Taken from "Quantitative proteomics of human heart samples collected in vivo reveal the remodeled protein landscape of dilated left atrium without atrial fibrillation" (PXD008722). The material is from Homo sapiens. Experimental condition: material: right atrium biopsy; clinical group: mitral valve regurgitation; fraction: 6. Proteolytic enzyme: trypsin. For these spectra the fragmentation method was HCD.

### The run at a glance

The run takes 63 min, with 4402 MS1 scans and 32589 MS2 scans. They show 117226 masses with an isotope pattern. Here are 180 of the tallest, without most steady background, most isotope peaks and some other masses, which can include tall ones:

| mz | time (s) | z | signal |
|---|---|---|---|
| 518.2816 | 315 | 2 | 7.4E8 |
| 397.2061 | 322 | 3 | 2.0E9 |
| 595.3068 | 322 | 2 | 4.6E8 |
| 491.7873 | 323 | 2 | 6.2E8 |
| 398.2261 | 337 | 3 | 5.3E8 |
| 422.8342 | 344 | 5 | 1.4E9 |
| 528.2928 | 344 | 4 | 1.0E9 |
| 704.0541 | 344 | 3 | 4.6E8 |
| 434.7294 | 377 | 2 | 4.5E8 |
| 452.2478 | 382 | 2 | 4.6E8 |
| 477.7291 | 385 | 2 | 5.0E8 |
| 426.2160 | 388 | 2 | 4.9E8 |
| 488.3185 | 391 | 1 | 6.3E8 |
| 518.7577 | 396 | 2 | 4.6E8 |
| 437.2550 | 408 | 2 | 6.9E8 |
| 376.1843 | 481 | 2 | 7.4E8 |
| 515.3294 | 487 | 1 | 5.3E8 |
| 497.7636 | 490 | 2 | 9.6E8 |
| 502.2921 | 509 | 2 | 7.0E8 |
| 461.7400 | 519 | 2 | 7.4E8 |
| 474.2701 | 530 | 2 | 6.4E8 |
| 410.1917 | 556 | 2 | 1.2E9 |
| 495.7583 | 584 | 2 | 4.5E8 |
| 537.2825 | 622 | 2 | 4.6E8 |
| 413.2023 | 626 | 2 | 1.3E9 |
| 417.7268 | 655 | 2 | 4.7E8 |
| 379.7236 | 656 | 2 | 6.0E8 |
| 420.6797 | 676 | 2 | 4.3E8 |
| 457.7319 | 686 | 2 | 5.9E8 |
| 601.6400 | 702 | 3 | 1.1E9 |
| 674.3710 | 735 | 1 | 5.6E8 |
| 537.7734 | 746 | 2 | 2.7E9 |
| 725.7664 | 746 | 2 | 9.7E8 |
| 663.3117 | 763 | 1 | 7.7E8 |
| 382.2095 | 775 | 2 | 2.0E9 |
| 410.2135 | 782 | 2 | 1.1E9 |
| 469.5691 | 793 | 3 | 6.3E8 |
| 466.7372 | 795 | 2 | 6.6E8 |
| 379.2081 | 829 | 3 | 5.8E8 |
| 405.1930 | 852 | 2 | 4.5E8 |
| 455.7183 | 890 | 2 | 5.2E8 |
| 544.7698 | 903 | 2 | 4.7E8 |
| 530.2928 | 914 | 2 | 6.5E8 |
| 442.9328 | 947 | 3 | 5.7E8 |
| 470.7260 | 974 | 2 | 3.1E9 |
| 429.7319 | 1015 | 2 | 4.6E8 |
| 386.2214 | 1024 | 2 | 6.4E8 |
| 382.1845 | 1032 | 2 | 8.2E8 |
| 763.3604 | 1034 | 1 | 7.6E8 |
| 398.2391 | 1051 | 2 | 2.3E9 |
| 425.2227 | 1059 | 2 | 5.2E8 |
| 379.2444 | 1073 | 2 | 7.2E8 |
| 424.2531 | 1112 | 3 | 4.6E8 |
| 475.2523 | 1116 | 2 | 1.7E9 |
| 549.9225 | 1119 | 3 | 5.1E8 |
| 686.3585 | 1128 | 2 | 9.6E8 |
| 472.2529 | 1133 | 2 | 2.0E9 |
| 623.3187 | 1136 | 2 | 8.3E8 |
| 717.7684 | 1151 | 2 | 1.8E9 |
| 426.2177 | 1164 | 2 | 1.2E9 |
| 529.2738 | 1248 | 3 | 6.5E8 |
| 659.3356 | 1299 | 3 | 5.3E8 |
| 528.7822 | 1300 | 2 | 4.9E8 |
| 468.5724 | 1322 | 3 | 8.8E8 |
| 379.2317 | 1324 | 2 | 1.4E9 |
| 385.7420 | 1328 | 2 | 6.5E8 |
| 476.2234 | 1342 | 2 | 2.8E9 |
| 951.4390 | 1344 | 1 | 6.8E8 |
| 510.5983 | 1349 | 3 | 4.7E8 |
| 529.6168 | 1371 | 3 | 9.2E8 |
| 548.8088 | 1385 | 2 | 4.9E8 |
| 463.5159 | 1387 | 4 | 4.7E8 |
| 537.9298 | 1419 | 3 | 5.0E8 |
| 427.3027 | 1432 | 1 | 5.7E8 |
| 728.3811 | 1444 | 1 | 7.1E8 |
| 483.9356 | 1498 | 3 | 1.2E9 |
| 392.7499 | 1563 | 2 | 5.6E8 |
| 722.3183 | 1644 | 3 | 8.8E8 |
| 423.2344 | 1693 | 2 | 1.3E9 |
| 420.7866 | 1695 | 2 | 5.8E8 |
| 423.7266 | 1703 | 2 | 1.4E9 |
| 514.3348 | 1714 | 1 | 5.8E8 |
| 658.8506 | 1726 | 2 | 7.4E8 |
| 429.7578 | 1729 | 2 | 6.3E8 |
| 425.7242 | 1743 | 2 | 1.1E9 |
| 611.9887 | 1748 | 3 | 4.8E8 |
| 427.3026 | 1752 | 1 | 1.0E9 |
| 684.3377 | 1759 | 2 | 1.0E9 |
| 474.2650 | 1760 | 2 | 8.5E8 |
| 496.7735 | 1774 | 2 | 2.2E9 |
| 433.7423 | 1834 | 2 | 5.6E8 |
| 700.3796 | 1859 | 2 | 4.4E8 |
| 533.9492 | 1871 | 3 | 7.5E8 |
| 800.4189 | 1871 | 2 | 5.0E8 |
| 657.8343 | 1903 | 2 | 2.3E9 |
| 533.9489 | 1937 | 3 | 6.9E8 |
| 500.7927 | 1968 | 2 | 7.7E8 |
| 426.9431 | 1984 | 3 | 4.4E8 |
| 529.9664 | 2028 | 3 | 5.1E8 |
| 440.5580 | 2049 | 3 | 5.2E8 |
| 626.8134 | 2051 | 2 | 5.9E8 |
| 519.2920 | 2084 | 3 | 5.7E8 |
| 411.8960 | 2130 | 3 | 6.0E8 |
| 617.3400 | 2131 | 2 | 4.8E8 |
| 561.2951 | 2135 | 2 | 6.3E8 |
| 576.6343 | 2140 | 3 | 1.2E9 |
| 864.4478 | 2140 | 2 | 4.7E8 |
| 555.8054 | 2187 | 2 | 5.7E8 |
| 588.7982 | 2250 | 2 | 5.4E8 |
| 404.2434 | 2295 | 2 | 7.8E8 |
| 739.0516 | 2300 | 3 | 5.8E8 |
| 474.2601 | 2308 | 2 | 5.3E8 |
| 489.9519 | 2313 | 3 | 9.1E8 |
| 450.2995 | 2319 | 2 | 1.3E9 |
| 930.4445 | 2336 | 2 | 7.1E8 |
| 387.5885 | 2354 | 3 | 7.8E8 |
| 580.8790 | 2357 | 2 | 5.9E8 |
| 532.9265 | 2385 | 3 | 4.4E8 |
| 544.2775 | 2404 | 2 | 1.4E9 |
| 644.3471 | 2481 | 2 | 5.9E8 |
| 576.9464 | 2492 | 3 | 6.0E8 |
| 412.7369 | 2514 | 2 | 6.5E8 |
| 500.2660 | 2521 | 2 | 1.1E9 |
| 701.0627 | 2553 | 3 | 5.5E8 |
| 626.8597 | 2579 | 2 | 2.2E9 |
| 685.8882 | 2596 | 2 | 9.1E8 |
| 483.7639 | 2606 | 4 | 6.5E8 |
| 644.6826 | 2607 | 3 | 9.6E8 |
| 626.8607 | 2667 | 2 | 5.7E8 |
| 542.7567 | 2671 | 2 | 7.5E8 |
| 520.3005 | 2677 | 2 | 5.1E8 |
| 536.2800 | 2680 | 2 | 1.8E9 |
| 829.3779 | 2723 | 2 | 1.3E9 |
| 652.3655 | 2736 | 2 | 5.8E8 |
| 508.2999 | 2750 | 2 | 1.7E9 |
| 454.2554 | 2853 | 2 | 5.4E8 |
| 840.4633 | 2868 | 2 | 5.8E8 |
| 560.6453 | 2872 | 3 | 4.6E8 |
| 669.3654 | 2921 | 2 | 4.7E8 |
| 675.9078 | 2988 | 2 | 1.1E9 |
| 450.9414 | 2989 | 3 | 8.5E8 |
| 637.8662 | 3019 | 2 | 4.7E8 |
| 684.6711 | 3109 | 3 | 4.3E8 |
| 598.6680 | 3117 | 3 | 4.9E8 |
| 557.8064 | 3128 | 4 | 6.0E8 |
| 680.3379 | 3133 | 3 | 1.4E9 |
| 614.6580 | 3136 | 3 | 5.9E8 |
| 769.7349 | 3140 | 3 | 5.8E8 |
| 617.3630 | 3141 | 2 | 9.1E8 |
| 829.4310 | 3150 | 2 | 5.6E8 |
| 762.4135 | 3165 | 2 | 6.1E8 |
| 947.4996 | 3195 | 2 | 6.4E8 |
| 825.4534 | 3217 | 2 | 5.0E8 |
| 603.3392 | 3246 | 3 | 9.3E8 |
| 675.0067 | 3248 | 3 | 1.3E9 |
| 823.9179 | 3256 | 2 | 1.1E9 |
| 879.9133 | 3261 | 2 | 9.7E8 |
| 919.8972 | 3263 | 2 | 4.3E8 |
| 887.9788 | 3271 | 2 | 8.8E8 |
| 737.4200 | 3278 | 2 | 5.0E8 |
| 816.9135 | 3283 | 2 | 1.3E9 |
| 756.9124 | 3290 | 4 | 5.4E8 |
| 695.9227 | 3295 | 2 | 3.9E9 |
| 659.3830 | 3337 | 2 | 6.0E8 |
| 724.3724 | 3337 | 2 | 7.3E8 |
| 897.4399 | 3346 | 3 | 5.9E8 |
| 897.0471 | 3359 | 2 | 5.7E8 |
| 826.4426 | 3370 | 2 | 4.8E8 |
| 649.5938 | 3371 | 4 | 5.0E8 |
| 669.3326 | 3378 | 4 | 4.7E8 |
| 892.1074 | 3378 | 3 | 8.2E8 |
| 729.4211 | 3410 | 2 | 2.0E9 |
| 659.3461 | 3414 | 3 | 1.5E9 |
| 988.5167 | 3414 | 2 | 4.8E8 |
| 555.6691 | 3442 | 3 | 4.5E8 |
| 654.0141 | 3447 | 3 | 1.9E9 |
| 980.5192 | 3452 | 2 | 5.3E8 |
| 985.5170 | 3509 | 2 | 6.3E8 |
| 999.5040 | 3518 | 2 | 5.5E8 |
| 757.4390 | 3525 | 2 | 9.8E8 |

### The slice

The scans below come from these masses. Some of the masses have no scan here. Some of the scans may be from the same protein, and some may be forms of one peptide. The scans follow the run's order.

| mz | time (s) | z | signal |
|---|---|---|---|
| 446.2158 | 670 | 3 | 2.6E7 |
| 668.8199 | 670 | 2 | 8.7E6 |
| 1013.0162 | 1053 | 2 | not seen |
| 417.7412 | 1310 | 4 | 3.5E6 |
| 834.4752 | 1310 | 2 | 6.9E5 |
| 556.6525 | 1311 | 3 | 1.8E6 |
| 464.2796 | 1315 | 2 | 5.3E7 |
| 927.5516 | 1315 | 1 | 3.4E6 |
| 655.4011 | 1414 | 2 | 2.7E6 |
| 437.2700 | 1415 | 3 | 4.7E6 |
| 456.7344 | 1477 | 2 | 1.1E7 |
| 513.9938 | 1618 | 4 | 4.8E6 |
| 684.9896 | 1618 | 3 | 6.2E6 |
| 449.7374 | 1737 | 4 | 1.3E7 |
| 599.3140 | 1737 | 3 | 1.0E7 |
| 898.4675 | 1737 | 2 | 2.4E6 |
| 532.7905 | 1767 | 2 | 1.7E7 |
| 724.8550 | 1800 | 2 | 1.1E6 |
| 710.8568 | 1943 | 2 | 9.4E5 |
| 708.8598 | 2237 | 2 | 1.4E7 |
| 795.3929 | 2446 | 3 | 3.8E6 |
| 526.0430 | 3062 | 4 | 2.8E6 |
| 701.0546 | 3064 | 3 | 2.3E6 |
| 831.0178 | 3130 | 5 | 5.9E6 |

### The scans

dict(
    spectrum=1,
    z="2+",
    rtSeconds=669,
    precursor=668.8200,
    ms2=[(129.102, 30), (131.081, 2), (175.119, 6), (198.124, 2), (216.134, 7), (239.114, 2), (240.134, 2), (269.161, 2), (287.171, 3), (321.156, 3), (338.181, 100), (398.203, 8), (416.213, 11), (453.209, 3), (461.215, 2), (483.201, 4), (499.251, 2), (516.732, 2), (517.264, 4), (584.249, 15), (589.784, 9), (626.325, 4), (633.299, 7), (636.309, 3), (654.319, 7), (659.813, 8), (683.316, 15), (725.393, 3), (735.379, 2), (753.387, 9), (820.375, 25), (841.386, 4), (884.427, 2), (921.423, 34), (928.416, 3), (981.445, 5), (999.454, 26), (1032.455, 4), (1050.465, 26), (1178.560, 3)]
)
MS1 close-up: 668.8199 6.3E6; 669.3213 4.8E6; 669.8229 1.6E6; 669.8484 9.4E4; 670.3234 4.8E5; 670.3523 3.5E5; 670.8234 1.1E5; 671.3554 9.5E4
Top hit: ASKETHVMDYR
Posterior probability: 0.99
Explained peaks: 131.081 = a2; 175.119 = y1; 198.124 = int. SK-H2O; 216.134 = int. SK; 239.114 = int. TH; 269.161 = b3-H2O; 287.171 = b3; 321.156 = y2-NH3; 338.181 = y2; 398.203 = b4-H2O; 416.213 = b4; 453.209 = y3; 461.215 = y7 2+; 483.201 = int. HVMD; 499.251 = b5-H2O; 516.732 = y8-H2O 2+; 517.264 = b5; 584.249 = y4; 589.784 = y9 2+; 626.325 = a6; 633.299 = y10 2+; 636.309 = b6-H2O; 654.319 = b6; 659.813 = precursor-H2O 2+; 683.316 = y5; 725.393 = a7; 735.379 = b7-H2O; 753.387 = b7; 820.375 = y6; 884.427 = b8; 921.423 = y7; 981.445 = b9-H2O; 999.454 = b9; 1032.455 = y8-H2O; 1050.465 = y8; 1178.560 = y9

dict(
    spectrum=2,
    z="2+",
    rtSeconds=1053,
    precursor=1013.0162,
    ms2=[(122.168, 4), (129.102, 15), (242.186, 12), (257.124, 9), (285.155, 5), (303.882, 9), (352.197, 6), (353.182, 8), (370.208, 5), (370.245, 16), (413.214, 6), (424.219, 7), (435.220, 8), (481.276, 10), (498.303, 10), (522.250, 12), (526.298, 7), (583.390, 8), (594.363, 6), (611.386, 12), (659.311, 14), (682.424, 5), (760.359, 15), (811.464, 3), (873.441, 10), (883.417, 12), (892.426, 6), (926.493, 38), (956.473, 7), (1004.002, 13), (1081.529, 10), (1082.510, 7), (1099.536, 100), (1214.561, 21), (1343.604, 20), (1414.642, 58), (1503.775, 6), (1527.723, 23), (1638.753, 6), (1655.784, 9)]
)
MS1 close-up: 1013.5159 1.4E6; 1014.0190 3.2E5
Top hit: LKQQIAEDPELTHSSSNK
Posterior probability: 0.99
Explained peaks: 129.102 = y1-H2O; 242.186 = b2; 257.124 = int. QQ; 352.197 = int. LTH; 370.208 = int. QQI; 370.245 = b3; 435.220 = y4; 481.276 = b4-NH3; 498.303 = b4; 522.250 = y5; 583.390 = a5; 594.363 = b5-NH3; 611.386 = b5; 659.311 = y6; 682.424 = b6; 760.359 = y7; 811.464 = b7; 873.441 = y8; 883.417 = y16-H2O 2+; 892.426 = y16 2+; 926.493 = b8; 956.473 = y17 2+; 1004.002 = precursor-H2O 2+; 1081.529 = y10-H2O; 1082.510 = y10-NH3; 1099.536 = y10; 1214.561 = y11; 1343.604 = y12; 1414.642 = y13; 1503.775 = b13; 1527.723 = y14; 1638.753 = y15-NH3; 1655.784 = y15

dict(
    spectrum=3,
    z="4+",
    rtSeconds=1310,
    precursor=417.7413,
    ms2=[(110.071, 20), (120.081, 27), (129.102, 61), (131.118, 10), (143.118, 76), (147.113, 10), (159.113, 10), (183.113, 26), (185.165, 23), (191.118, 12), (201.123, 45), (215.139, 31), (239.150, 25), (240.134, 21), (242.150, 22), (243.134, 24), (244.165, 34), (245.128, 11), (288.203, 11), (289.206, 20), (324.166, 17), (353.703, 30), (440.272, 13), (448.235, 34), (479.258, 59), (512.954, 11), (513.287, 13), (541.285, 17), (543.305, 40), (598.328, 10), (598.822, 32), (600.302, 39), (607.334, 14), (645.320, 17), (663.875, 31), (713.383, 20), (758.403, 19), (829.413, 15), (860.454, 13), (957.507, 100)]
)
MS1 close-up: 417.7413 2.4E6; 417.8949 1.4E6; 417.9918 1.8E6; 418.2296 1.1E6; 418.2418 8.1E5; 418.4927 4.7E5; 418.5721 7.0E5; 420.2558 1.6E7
Top hit: IEVLQKPFIC(cam)HRK
Posterior probability: 0.99
Explained peaks: 110.071 = imm H; 120.081 = imm F; 129.102 = y1-H2O; 147.113 = y1; 215.139 = a2; 242.150 = int. LQ; 243.134 = b2; 245.128 = int. PF; 440.272 = y3; 479.258 = y7 2+; 543.305 = y8 2+; 598.822 = y9-NH3 2+; 600.302 = y4; 607.334 = y9 2+; 663.875 = y10 2+; 713.383 = y5; 860.454 = y6; 957.507 = y7

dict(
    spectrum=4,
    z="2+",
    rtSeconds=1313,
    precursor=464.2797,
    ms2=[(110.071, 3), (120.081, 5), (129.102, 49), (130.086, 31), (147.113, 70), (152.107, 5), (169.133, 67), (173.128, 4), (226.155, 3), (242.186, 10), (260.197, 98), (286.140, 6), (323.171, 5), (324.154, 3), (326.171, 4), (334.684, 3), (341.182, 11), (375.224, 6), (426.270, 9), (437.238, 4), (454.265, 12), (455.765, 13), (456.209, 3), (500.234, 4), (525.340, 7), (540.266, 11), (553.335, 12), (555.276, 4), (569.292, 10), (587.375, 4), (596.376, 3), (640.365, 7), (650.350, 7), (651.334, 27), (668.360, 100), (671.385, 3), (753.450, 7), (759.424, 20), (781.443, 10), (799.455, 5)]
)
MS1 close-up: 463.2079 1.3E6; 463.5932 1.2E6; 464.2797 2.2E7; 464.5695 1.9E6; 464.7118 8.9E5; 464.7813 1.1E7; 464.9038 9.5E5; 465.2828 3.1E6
Top hit: KQ(deam)APELLK
Posterior probability: 0.95
Explained peaks: 129.102 = y1-H2O; 130.086 = y1-NH3; 147.113 = y1; 242.186 = y2-H2O; 260.197 = y2; 326.171 = b6-NH3 2+; 334.684 = b6 2+; 455.765 = precursor-NH3 2+; 555.276 = b5; 640.365 = a6; 650.350 = b6-H2O; 651.334 = b6-NH3; 668.360 = b6; 753.450 = a7; 781.443 = b7; 799.455 = y7

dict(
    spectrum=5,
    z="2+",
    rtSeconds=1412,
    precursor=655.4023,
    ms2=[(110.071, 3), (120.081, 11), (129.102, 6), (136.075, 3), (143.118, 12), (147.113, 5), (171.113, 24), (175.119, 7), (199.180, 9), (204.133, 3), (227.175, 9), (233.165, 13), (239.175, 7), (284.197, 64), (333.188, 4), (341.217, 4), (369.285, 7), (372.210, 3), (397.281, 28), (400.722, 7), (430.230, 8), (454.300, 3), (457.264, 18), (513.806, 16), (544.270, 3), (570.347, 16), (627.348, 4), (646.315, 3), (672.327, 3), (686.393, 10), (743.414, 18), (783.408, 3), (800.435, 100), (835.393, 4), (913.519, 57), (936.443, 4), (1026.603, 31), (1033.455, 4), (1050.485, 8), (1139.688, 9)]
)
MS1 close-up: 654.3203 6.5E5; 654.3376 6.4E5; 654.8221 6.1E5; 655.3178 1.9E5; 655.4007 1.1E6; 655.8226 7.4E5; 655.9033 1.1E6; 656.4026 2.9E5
Top hit: AVILIGGPQKGTR
Posterior probability: 0.99
Explained peaks: 143.118 = a2; 171.113 = b2; 175.119 = y1; 199.180 = int. IL-CO; 227.175 = int. IL; 284.197 = b3; 333.188 = y3; 341.217 = int. LIGG; 369.285 = a4; 372.210 = y7 2+; 397.281 = b4; 400.722 = y8 2+; 457.264 = y9 2+; 513.806 = y10 2+; 570.347 = y11 2+; 686.393 = y6; 743.414 = y7; 783.408 = y8-NH3; 800.435 = y8; 913.519 = y9; 1026.603 = y10; 1139.688 = y11

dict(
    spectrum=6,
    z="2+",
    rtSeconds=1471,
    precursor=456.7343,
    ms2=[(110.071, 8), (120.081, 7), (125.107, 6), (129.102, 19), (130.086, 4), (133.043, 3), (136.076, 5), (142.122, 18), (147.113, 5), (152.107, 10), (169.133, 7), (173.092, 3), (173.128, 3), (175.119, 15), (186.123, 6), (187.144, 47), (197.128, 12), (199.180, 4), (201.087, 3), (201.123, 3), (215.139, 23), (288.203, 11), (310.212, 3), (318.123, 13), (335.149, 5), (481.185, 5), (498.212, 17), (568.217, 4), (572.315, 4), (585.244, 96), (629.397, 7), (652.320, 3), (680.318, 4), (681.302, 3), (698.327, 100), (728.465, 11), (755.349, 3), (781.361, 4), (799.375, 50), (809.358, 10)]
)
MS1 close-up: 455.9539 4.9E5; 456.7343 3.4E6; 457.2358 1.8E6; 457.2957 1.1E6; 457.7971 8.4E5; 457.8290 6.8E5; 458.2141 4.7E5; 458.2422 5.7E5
Top hit: LTISYC(cam)R
Posterior probability: 0.99
Explained peaks: 133.043 = imm C(cam); 136.076 = imm Y; 173.128 = int. IS-CO; 175.119 = y1; 187.144 = a2; 197.128 = b2-H2O; 201.123 = int. IS; 215.139 = b2; 310.212 = b3-H2O; 318.123 = y2-NH3; 335.149 = y2; 481.185 = y3-NH3; 498.212 = y3; 568.217 = y4-NH3; 585.244 = y4; 680.318 = y5-H2O; 681.302 = y5-NH3; 698.327 = y5; 781.361 = y6-H2O; 799.375 = y6

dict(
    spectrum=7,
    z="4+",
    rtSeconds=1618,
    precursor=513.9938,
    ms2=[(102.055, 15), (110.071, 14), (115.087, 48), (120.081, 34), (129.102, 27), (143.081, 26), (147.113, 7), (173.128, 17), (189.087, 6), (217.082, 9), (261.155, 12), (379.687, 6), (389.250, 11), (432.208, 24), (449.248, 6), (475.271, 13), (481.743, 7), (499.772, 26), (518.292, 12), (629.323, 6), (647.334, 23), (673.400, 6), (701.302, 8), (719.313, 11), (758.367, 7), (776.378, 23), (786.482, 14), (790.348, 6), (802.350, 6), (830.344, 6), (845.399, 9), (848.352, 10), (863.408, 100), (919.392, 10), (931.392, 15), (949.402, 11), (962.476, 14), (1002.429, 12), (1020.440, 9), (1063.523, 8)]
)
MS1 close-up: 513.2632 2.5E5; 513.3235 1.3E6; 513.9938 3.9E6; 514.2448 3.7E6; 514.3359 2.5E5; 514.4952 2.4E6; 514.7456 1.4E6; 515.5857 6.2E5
Top hit: AAETHFGFETVSEEEKGGK
Posterior probability: 0.99
Explained peaks: 102.055 = imm E; 110.071 = imm H; 115.087 = a2; 120.081 = imm F; 129.102 = y1-H2O; 143.081 = b2; 147.113 = y1; 189.087 = int. SE-CO; 217.082 = int. SE; 261.155 = y3; 379.687 = y7-H2O 2+; 389.250 = y4; 432.208 = y8 2+; 481.743 = y9 2+; 518.292 = y5; 629.323 = y6-H2O; 647.334 = y6; 758.367 = y7-H2O; 776.378 = y7; 845.399 = y8-H2O; 863.408 = y8; 962.476 = y9; 1063.523 = y10

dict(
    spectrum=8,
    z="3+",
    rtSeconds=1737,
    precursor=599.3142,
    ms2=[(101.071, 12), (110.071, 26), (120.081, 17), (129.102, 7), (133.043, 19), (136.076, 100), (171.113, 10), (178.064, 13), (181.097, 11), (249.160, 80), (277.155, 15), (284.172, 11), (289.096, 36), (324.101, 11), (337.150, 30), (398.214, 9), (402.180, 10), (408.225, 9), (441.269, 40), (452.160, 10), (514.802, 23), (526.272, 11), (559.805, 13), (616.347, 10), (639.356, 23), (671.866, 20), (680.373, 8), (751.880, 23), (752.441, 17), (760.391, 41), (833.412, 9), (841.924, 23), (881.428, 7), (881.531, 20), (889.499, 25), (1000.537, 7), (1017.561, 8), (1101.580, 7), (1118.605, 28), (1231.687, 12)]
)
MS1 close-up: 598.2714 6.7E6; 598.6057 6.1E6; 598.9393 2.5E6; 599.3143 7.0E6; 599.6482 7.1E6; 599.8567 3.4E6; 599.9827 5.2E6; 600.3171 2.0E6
Top hit: IYC(cam)QITQHLLQNHK
Posterior probability: 0.99
Explained peaks: 101.071 = imm Q; 110.071 = imm H; 129.102 = y1-H2O; 133.043 = imm C(cam); 136.076 = imm Y; 249.160 = a2; 277.155 = b2; 284.172 = y2; 289.096 = int. C(cam)Q; 324.101 = int. YC(cam); 398.214 = y3; 402.180 = int. C(cam)QI; 452.160 = int. YC(cam)Q; 526.272 = y4; 559.805 = y9 2+; 616.347 = y10 2+; 639.356 = y5; 671.866 = y11-NH3 2+; 680.373 = y11 2+; 751.880 = y12-NH3 2+; 752.441 = y6; 760.391 = y12 2+; 833.412 = y13-NH3 2+; 841.924 = y13 2+; 889.499 = y7; 1000.537 = y8-NH3; 1017.561 = y8; 1101.580 = y9-NH3; 1118.605 = y9; 1231.687 = y10

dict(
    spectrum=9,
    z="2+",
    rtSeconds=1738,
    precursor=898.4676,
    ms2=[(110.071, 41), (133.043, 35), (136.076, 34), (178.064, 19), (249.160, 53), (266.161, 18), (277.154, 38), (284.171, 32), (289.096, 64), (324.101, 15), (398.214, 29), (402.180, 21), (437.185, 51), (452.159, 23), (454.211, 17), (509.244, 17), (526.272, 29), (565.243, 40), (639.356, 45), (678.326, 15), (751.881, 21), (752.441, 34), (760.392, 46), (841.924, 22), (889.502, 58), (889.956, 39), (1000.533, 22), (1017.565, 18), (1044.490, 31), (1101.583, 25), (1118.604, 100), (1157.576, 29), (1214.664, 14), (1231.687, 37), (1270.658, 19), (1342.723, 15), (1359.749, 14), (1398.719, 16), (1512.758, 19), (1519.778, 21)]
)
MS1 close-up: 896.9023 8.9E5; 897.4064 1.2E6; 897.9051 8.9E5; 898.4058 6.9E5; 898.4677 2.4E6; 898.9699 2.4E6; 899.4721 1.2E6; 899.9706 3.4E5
The same neutral mass as scan 8, at another charge and at about the same time. Recurring here: scan 8's y5, y6, y7, y8, y9, y10, y12 2+ and y13 2+.
Top hit: IYC(cam)QITQHLLQNHK
Posterior probability: 0.99
Explained peaks: 110.071 = imm H; 133.043 = imm C(cam); 136.076 = imm Y; 249.160 = a2; 266.161 = y2-H2O; 277.154 = b2; 284.171 = y2; 289.096 = int. C(cam)Q; 324.101 = int. YC(cam); 398.214 = y3; 402.180 = int. C(cam)QI; 437.185 = b3; 452.159 = int. YC(cam)Q; 509.244 = y4-NH3; 526.272 = y4; 565.243 = b4; 639.356 = y5; 678.326 = b5; 751.881 = y12-NH3 2+; 752.441 = y6; 760.392 = y12 2+; 841.924 = y13 2+; 889.502 = y7; 889.956 = precursor-NH3 2+; 1000.533 = y8-NH3; 1017.565 = y8; 1044.490 = b8; 1101.583 = y9-NH3; 1118.604 = y9; 1157.576 = b9; 1214.664 = y10-NH3; 1231.687 = y10; 1270.658 = b10; 1342.723 = y11-NH3; 1359.749 = y11; 1398.719 = b11; 1512.758 = b12; 1519.778 = y12

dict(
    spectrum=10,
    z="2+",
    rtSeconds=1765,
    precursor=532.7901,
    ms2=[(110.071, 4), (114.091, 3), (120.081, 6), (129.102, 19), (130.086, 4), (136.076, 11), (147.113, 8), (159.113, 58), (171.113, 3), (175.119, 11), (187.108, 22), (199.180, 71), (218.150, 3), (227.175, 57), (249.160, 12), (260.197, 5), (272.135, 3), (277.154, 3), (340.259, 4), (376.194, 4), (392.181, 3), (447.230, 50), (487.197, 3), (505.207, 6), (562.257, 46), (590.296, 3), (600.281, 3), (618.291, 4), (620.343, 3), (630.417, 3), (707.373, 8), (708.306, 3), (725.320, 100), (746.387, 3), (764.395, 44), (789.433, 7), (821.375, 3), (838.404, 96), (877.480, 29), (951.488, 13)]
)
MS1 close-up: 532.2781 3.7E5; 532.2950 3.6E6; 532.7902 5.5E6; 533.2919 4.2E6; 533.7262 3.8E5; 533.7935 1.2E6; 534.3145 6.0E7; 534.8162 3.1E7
Top hit: LLIYDASNR
Posterior probability: 0.99
Explained peaks: 136.076 = imm Y; 175.119 = y1; 199.180 = a2; 227.175 = b2; 249.160 = int. IY-CO; 272.135 = y2-NH3; 277.154 = int. IY; 340.259 = b3; 376.194 = y3; 392.181 = int. IYD; 447.230 = y4; 562.257 = y5; 725.320 = y6; 821.375 = y7-NH3; 838.404 = y7; 951.488 = y8

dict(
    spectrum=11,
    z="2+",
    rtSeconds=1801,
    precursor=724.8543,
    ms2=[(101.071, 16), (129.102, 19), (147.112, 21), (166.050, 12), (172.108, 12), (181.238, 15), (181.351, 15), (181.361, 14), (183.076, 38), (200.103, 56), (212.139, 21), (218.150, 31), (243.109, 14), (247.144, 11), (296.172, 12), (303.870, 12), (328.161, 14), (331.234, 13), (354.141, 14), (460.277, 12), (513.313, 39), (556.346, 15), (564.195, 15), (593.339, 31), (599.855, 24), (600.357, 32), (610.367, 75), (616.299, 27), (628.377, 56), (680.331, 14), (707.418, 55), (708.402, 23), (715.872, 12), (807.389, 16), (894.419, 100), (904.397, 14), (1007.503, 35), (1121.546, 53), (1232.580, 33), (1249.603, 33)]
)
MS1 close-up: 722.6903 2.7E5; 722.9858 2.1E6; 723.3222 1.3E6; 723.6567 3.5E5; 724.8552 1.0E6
Top hit: AQQNLSW(diox)EEIAK
Posterior probability: 0.90
Explained peaks: 101.071 = imm Q; 129.102 = y1-H2O; 147.112 = y1; 172.108 = a2; 183.076 = b2-NH3; 200.103 = b2; 218.150 = y2; 243.109 = int. QN; 328.161 = b3; 331.234 = y3; 460.277 = y4; 564.195 = int. SW(diox)EE; 616.299 = y10-H2O 2+; 680.331 = y11-H2O 2+; 807.389 = y6; 894.419 = y7; 1007.503 = y8; 1121.546 = y9; 1232.580 = y10-NH3; 1249.603 = y10

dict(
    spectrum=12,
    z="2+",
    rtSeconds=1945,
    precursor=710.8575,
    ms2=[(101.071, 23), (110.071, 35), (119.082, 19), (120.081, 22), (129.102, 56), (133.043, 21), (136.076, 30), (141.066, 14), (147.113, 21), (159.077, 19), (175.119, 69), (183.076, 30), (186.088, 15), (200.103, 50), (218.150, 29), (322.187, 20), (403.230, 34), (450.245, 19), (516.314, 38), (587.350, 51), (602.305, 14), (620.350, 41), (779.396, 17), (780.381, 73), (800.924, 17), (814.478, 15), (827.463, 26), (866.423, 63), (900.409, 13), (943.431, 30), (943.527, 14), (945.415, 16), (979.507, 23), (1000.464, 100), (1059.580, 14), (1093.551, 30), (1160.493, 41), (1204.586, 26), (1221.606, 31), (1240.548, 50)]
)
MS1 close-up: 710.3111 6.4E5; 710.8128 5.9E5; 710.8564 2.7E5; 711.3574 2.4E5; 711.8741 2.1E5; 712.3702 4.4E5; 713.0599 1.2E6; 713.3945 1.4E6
Compared with scan 11, this peptide measures about 27.99 Da lighter. The peaks in common include scan 11's b2, y1 and y2. Shifted by that mass: scan 11's y6 to 779.396, y7 to 866.423, y8 to 979.507, y9 to 1093.551, y10 to 1221.606.
Top hit: AQQNLSW(kyn)EEIAK
Posterior probability: 0.85
Explained peaks: 101.071 = imm Q; 129.102 = y1-H2O; 147.113 = y1; 183.076 = b2-NH3; 200.103 = b2; 218.150 = y2; 602.305 = y10-H2O 2+; 779.396 = y6; 866.423 = y7; 943.431 = b8-H2O; 979.507 = y8; 1093.551 = y9; 1204.586 = y10-NH3; 1221.606 = y10

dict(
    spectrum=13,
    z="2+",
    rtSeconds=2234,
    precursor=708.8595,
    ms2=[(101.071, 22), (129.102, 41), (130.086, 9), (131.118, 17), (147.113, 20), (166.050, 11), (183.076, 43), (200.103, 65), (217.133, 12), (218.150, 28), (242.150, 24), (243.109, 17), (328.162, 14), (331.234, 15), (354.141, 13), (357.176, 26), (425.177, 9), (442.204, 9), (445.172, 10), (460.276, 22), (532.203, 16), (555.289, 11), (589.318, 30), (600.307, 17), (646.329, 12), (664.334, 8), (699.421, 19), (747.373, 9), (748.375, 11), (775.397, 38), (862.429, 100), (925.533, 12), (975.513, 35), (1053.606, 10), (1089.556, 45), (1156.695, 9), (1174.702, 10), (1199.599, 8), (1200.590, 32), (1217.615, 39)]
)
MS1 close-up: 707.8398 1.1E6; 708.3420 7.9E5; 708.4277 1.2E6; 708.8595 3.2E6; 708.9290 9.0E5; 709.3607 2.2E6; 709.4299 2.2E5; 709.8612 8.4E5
Relative to scan 12, the neutral mass is about 4.00 Da lighter. Shared peaks include that scan's b2, y1 and y2. Shifted by that mass: scan 12's y6 to 775.397, y7 to 862.429, y8 to 975.513, y9 to 1089.556, y10 to 1217.615.
Top hit: AQQNLSWEEIAK
Posterior probability: 0.99
Explained peaks: 101.071 = imm Q; 129.102 = y1-H2O; 130.086 = y1-NH3; 147.113 = y1; 183.076 = b2-NH3; 200.103 = b2; 218.150 = y2; 243.109 = int. QN; 328.162 = b3; 331.234 = y3; 425.177 = b4-NH3; 442.204 = b4; 445.172 = int. WEE; 460.276 = y4; 532.203 = int. SWEE; 555.289 = b5; 589.318 = y5; 600.307 = y10-H2O 2+; 664.334 = y11-H2O 2+; 775.397 = y6; 862.429 = y7; 975.513 = y8; 1089.556 = y9; 1199.599 = y10-H2O; 1200.590 = y10-NH3; 1217.615 = y10

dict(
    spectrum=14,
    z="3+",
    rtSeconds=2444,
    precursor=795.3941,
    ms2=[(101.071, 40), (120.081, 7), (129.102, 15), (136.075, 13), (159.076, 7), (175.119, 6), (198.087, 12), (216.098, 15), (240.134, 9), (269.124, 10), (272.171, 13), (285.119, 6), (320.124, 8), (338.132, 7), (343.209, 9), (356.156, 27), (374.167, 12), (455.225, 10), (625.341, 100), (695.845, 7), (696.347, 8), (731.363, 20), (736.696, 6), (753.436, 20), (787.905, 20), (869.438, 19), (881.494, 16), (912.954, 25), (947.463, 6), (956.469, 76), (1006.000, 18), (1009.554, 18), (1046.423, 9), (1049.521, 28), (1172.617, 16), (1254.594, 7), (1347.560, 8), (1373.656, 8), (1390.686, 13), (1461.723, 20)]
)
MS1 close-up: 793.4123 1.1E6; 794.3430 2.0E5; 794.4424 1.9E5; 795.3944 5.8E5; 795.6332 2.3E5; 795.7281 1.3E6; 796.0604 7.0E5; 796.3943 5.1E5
Top hit: ASQSVSSYLAW(diox)YQQKPGQAPR
Posterior probability: 0.90
Explained peaks: 101.071 = imm Q; 136.075 = imm Y; 159.076 = b2; 175.119 = y1; 198.087 = int. SQ-H2O; 216.098 = int. SQ; 269.124 = b3-H2O; 272.171 = y2; 320.124 = int. SSY-H2O; 338.132 = int. SSY; 343.209 = y3; 356.156 = b4-H2O; 374.167 = b4; 455.225 = b5-H2O; 625.341 = y6; 695.845 = y11 2+; 696.347 = y11 2+ 13C; 731.363 = y12 2+; 753.436 = y7; 787.905 = y13 2+; 869.438 = y14 2+; 881.494 = y8; 912.954 = y15 2+; 947.463 = y16-H2O 2+; 956.469 = y16 2+; 1006.000 = y17 2+; 1009.554 = y9; 1049.521 = y18 2+; 1172.617 = y10; 1373.656 = y11-NH3; 1390.686 = y11; 1461.723 = y12

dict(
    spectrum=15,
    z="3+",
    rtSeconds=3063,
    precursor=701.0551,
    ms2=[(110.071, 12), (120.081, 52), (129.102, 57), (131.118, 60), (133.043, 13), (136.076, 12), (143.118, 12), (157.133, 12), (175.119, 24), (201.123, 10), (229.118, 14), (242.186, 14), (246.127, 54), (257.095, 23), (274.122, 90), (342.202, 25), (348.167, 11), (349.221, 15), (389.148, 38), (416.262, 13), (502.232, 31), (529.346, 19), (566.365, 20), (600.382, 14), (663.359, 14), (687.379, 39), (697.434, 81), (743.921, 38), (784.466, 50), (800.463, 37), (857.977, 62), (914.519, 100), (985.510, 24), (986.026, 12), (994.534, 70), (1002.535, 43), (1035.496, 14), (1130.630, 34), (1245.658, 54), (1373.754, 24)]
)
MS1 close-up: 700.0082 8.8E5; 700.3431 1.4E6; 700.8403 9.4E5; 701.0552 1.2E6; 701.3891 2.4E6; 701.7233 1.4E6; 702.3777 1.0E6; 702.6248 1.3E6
Top hit: IC(cam)LDILKDKW(diox)SPALQIR
Posterior probability: 0.90
Explained peaks: 133.043 = imm C(cam); 175.119 = y1; 201.123 = int. LD-CO; 229.118 = int. LD; 242.186 = int. LK; 246.127 = a2; 274.122 = b2; 342.202 = int. LDI; 349.221 = y6 2+; 389.148 = int. C(cam)LD; 416.262 = y3; 502.232 = b4; 529.346 = y4; 600.382 = y5; 663.359 = y16 3+; 687.379 = y11 2+; 697.434 = y6; 743.921 = y12 2+; 784.466 = y7; 800.463 = y13 2+; 857.977 = y14 2+; 914.519 = y15 2+; 985.510 = y8-NH3; 986.026 = y16-NH3 2+; 994.534 = y16 2+; 1002.535 = y8; 1130.630 = y9; 1245.658 = y10; 1373.754 = y11

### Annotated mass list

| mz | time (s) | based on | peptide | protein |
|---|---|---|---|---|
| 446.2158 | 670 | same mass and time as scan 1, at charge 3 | ASKETHVMDYR | PSME2 |
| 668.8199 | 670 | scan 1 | ASKETHVMDYR | PSME2 |
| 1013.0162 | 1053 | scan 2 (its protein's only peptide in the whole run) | LKQQIAEDPELTHSSSNK | RAB23 (rests on one peptide) |
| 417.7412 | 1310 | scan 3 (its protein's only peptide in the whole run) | IEVLQKPFIC(cam)HRK | FKBP14 (rests on one peptide) |
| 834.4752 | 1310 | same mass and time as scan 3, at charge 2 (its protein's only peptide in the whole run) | IEVLQKPFIC(cam)HRK | FKBP14 (rests on one peptide) |
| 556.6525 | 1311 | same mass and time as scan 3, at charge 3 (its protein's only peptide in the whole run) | IEVLQKPFIC(cam)HRK | FKBP14 (rests on one peptide) |
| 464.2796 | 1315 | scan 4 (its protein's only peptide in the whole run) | KQ(deam)APELLK | OLFML2A (rests on one peptide) |
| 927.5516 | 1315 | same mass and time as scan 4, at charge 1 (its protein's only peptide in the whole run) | KQ(deam)APELLK | OLFML2A (rests on one peptide) |
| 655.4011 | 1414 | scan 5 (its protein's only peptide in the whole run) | AVILIGGPQKGTR | GMPPA (rests on one peptide) |
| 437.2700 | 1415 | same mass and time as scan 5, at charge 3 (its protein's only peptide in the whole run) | AVILIGGPQKGTR | GMPPA (rests on one peptide) |
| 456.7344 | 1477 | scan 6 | LTISYC(cam)R | MRPL58 |
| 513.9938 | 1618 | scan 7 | AAETHFGFETVSEEEKGGK | COQ5 |
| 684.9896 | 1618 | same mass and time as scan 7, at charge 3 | AAETHFGFETVSEEEKGGK | COQ5 |
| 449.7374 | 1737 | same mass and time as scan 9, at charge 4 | IYC(cam)QITQHLLQNHK | PDE3A |
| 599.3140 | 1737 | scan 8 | IYC(cam)QITQHLLQNHK | PDE3A |
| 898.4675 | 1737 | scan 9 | IYC(cam)QITQHLLQNHK | PDE3A |
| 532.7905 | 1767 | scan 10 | LLIYDASNR | IGKV3D-11 (or a close relative) |
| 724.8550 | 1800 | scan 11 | AQQNLSW(diox)EEIAK | COQ5 |
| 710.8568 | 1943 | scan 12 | AQQNLSW(kyn)EEIAK | COQ5 |
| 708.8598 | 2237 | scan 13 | AQQNLSWEEIAK | COQ5 |
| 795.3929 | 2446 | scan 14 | ASQSVSSYLAW(diox)YQQKPGQAPR | IGKV3D-11 (or a close relative) |
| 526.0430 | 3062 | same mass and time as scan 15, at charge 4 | IC(cam)LDILKDKW(diox)SPALQIR | UBE2N |
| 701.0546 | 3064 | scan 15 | IC(cam)LDILKDKW(diox)SPALQIR | UBE2N |
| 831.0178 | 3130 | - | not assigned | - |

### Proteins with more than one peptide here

- Scans 7, 11, 12 and 13: 2 peptides of 2-methoxy-6-polyprenyl-1,4-benzoquinol methylase, mitochondrial (COQ5, Q5HYK3). These scans cover residues 49-67 and 142-153 of its 327 residues.
- Scans 10 and 14: 2 peptides of Immunoglobulin kappa variable 3D-11 (IGKV3D-11, A0A0A0MRZ8). These scans cover residues 45-74 of its 115 residues. Each could also come from a close relative.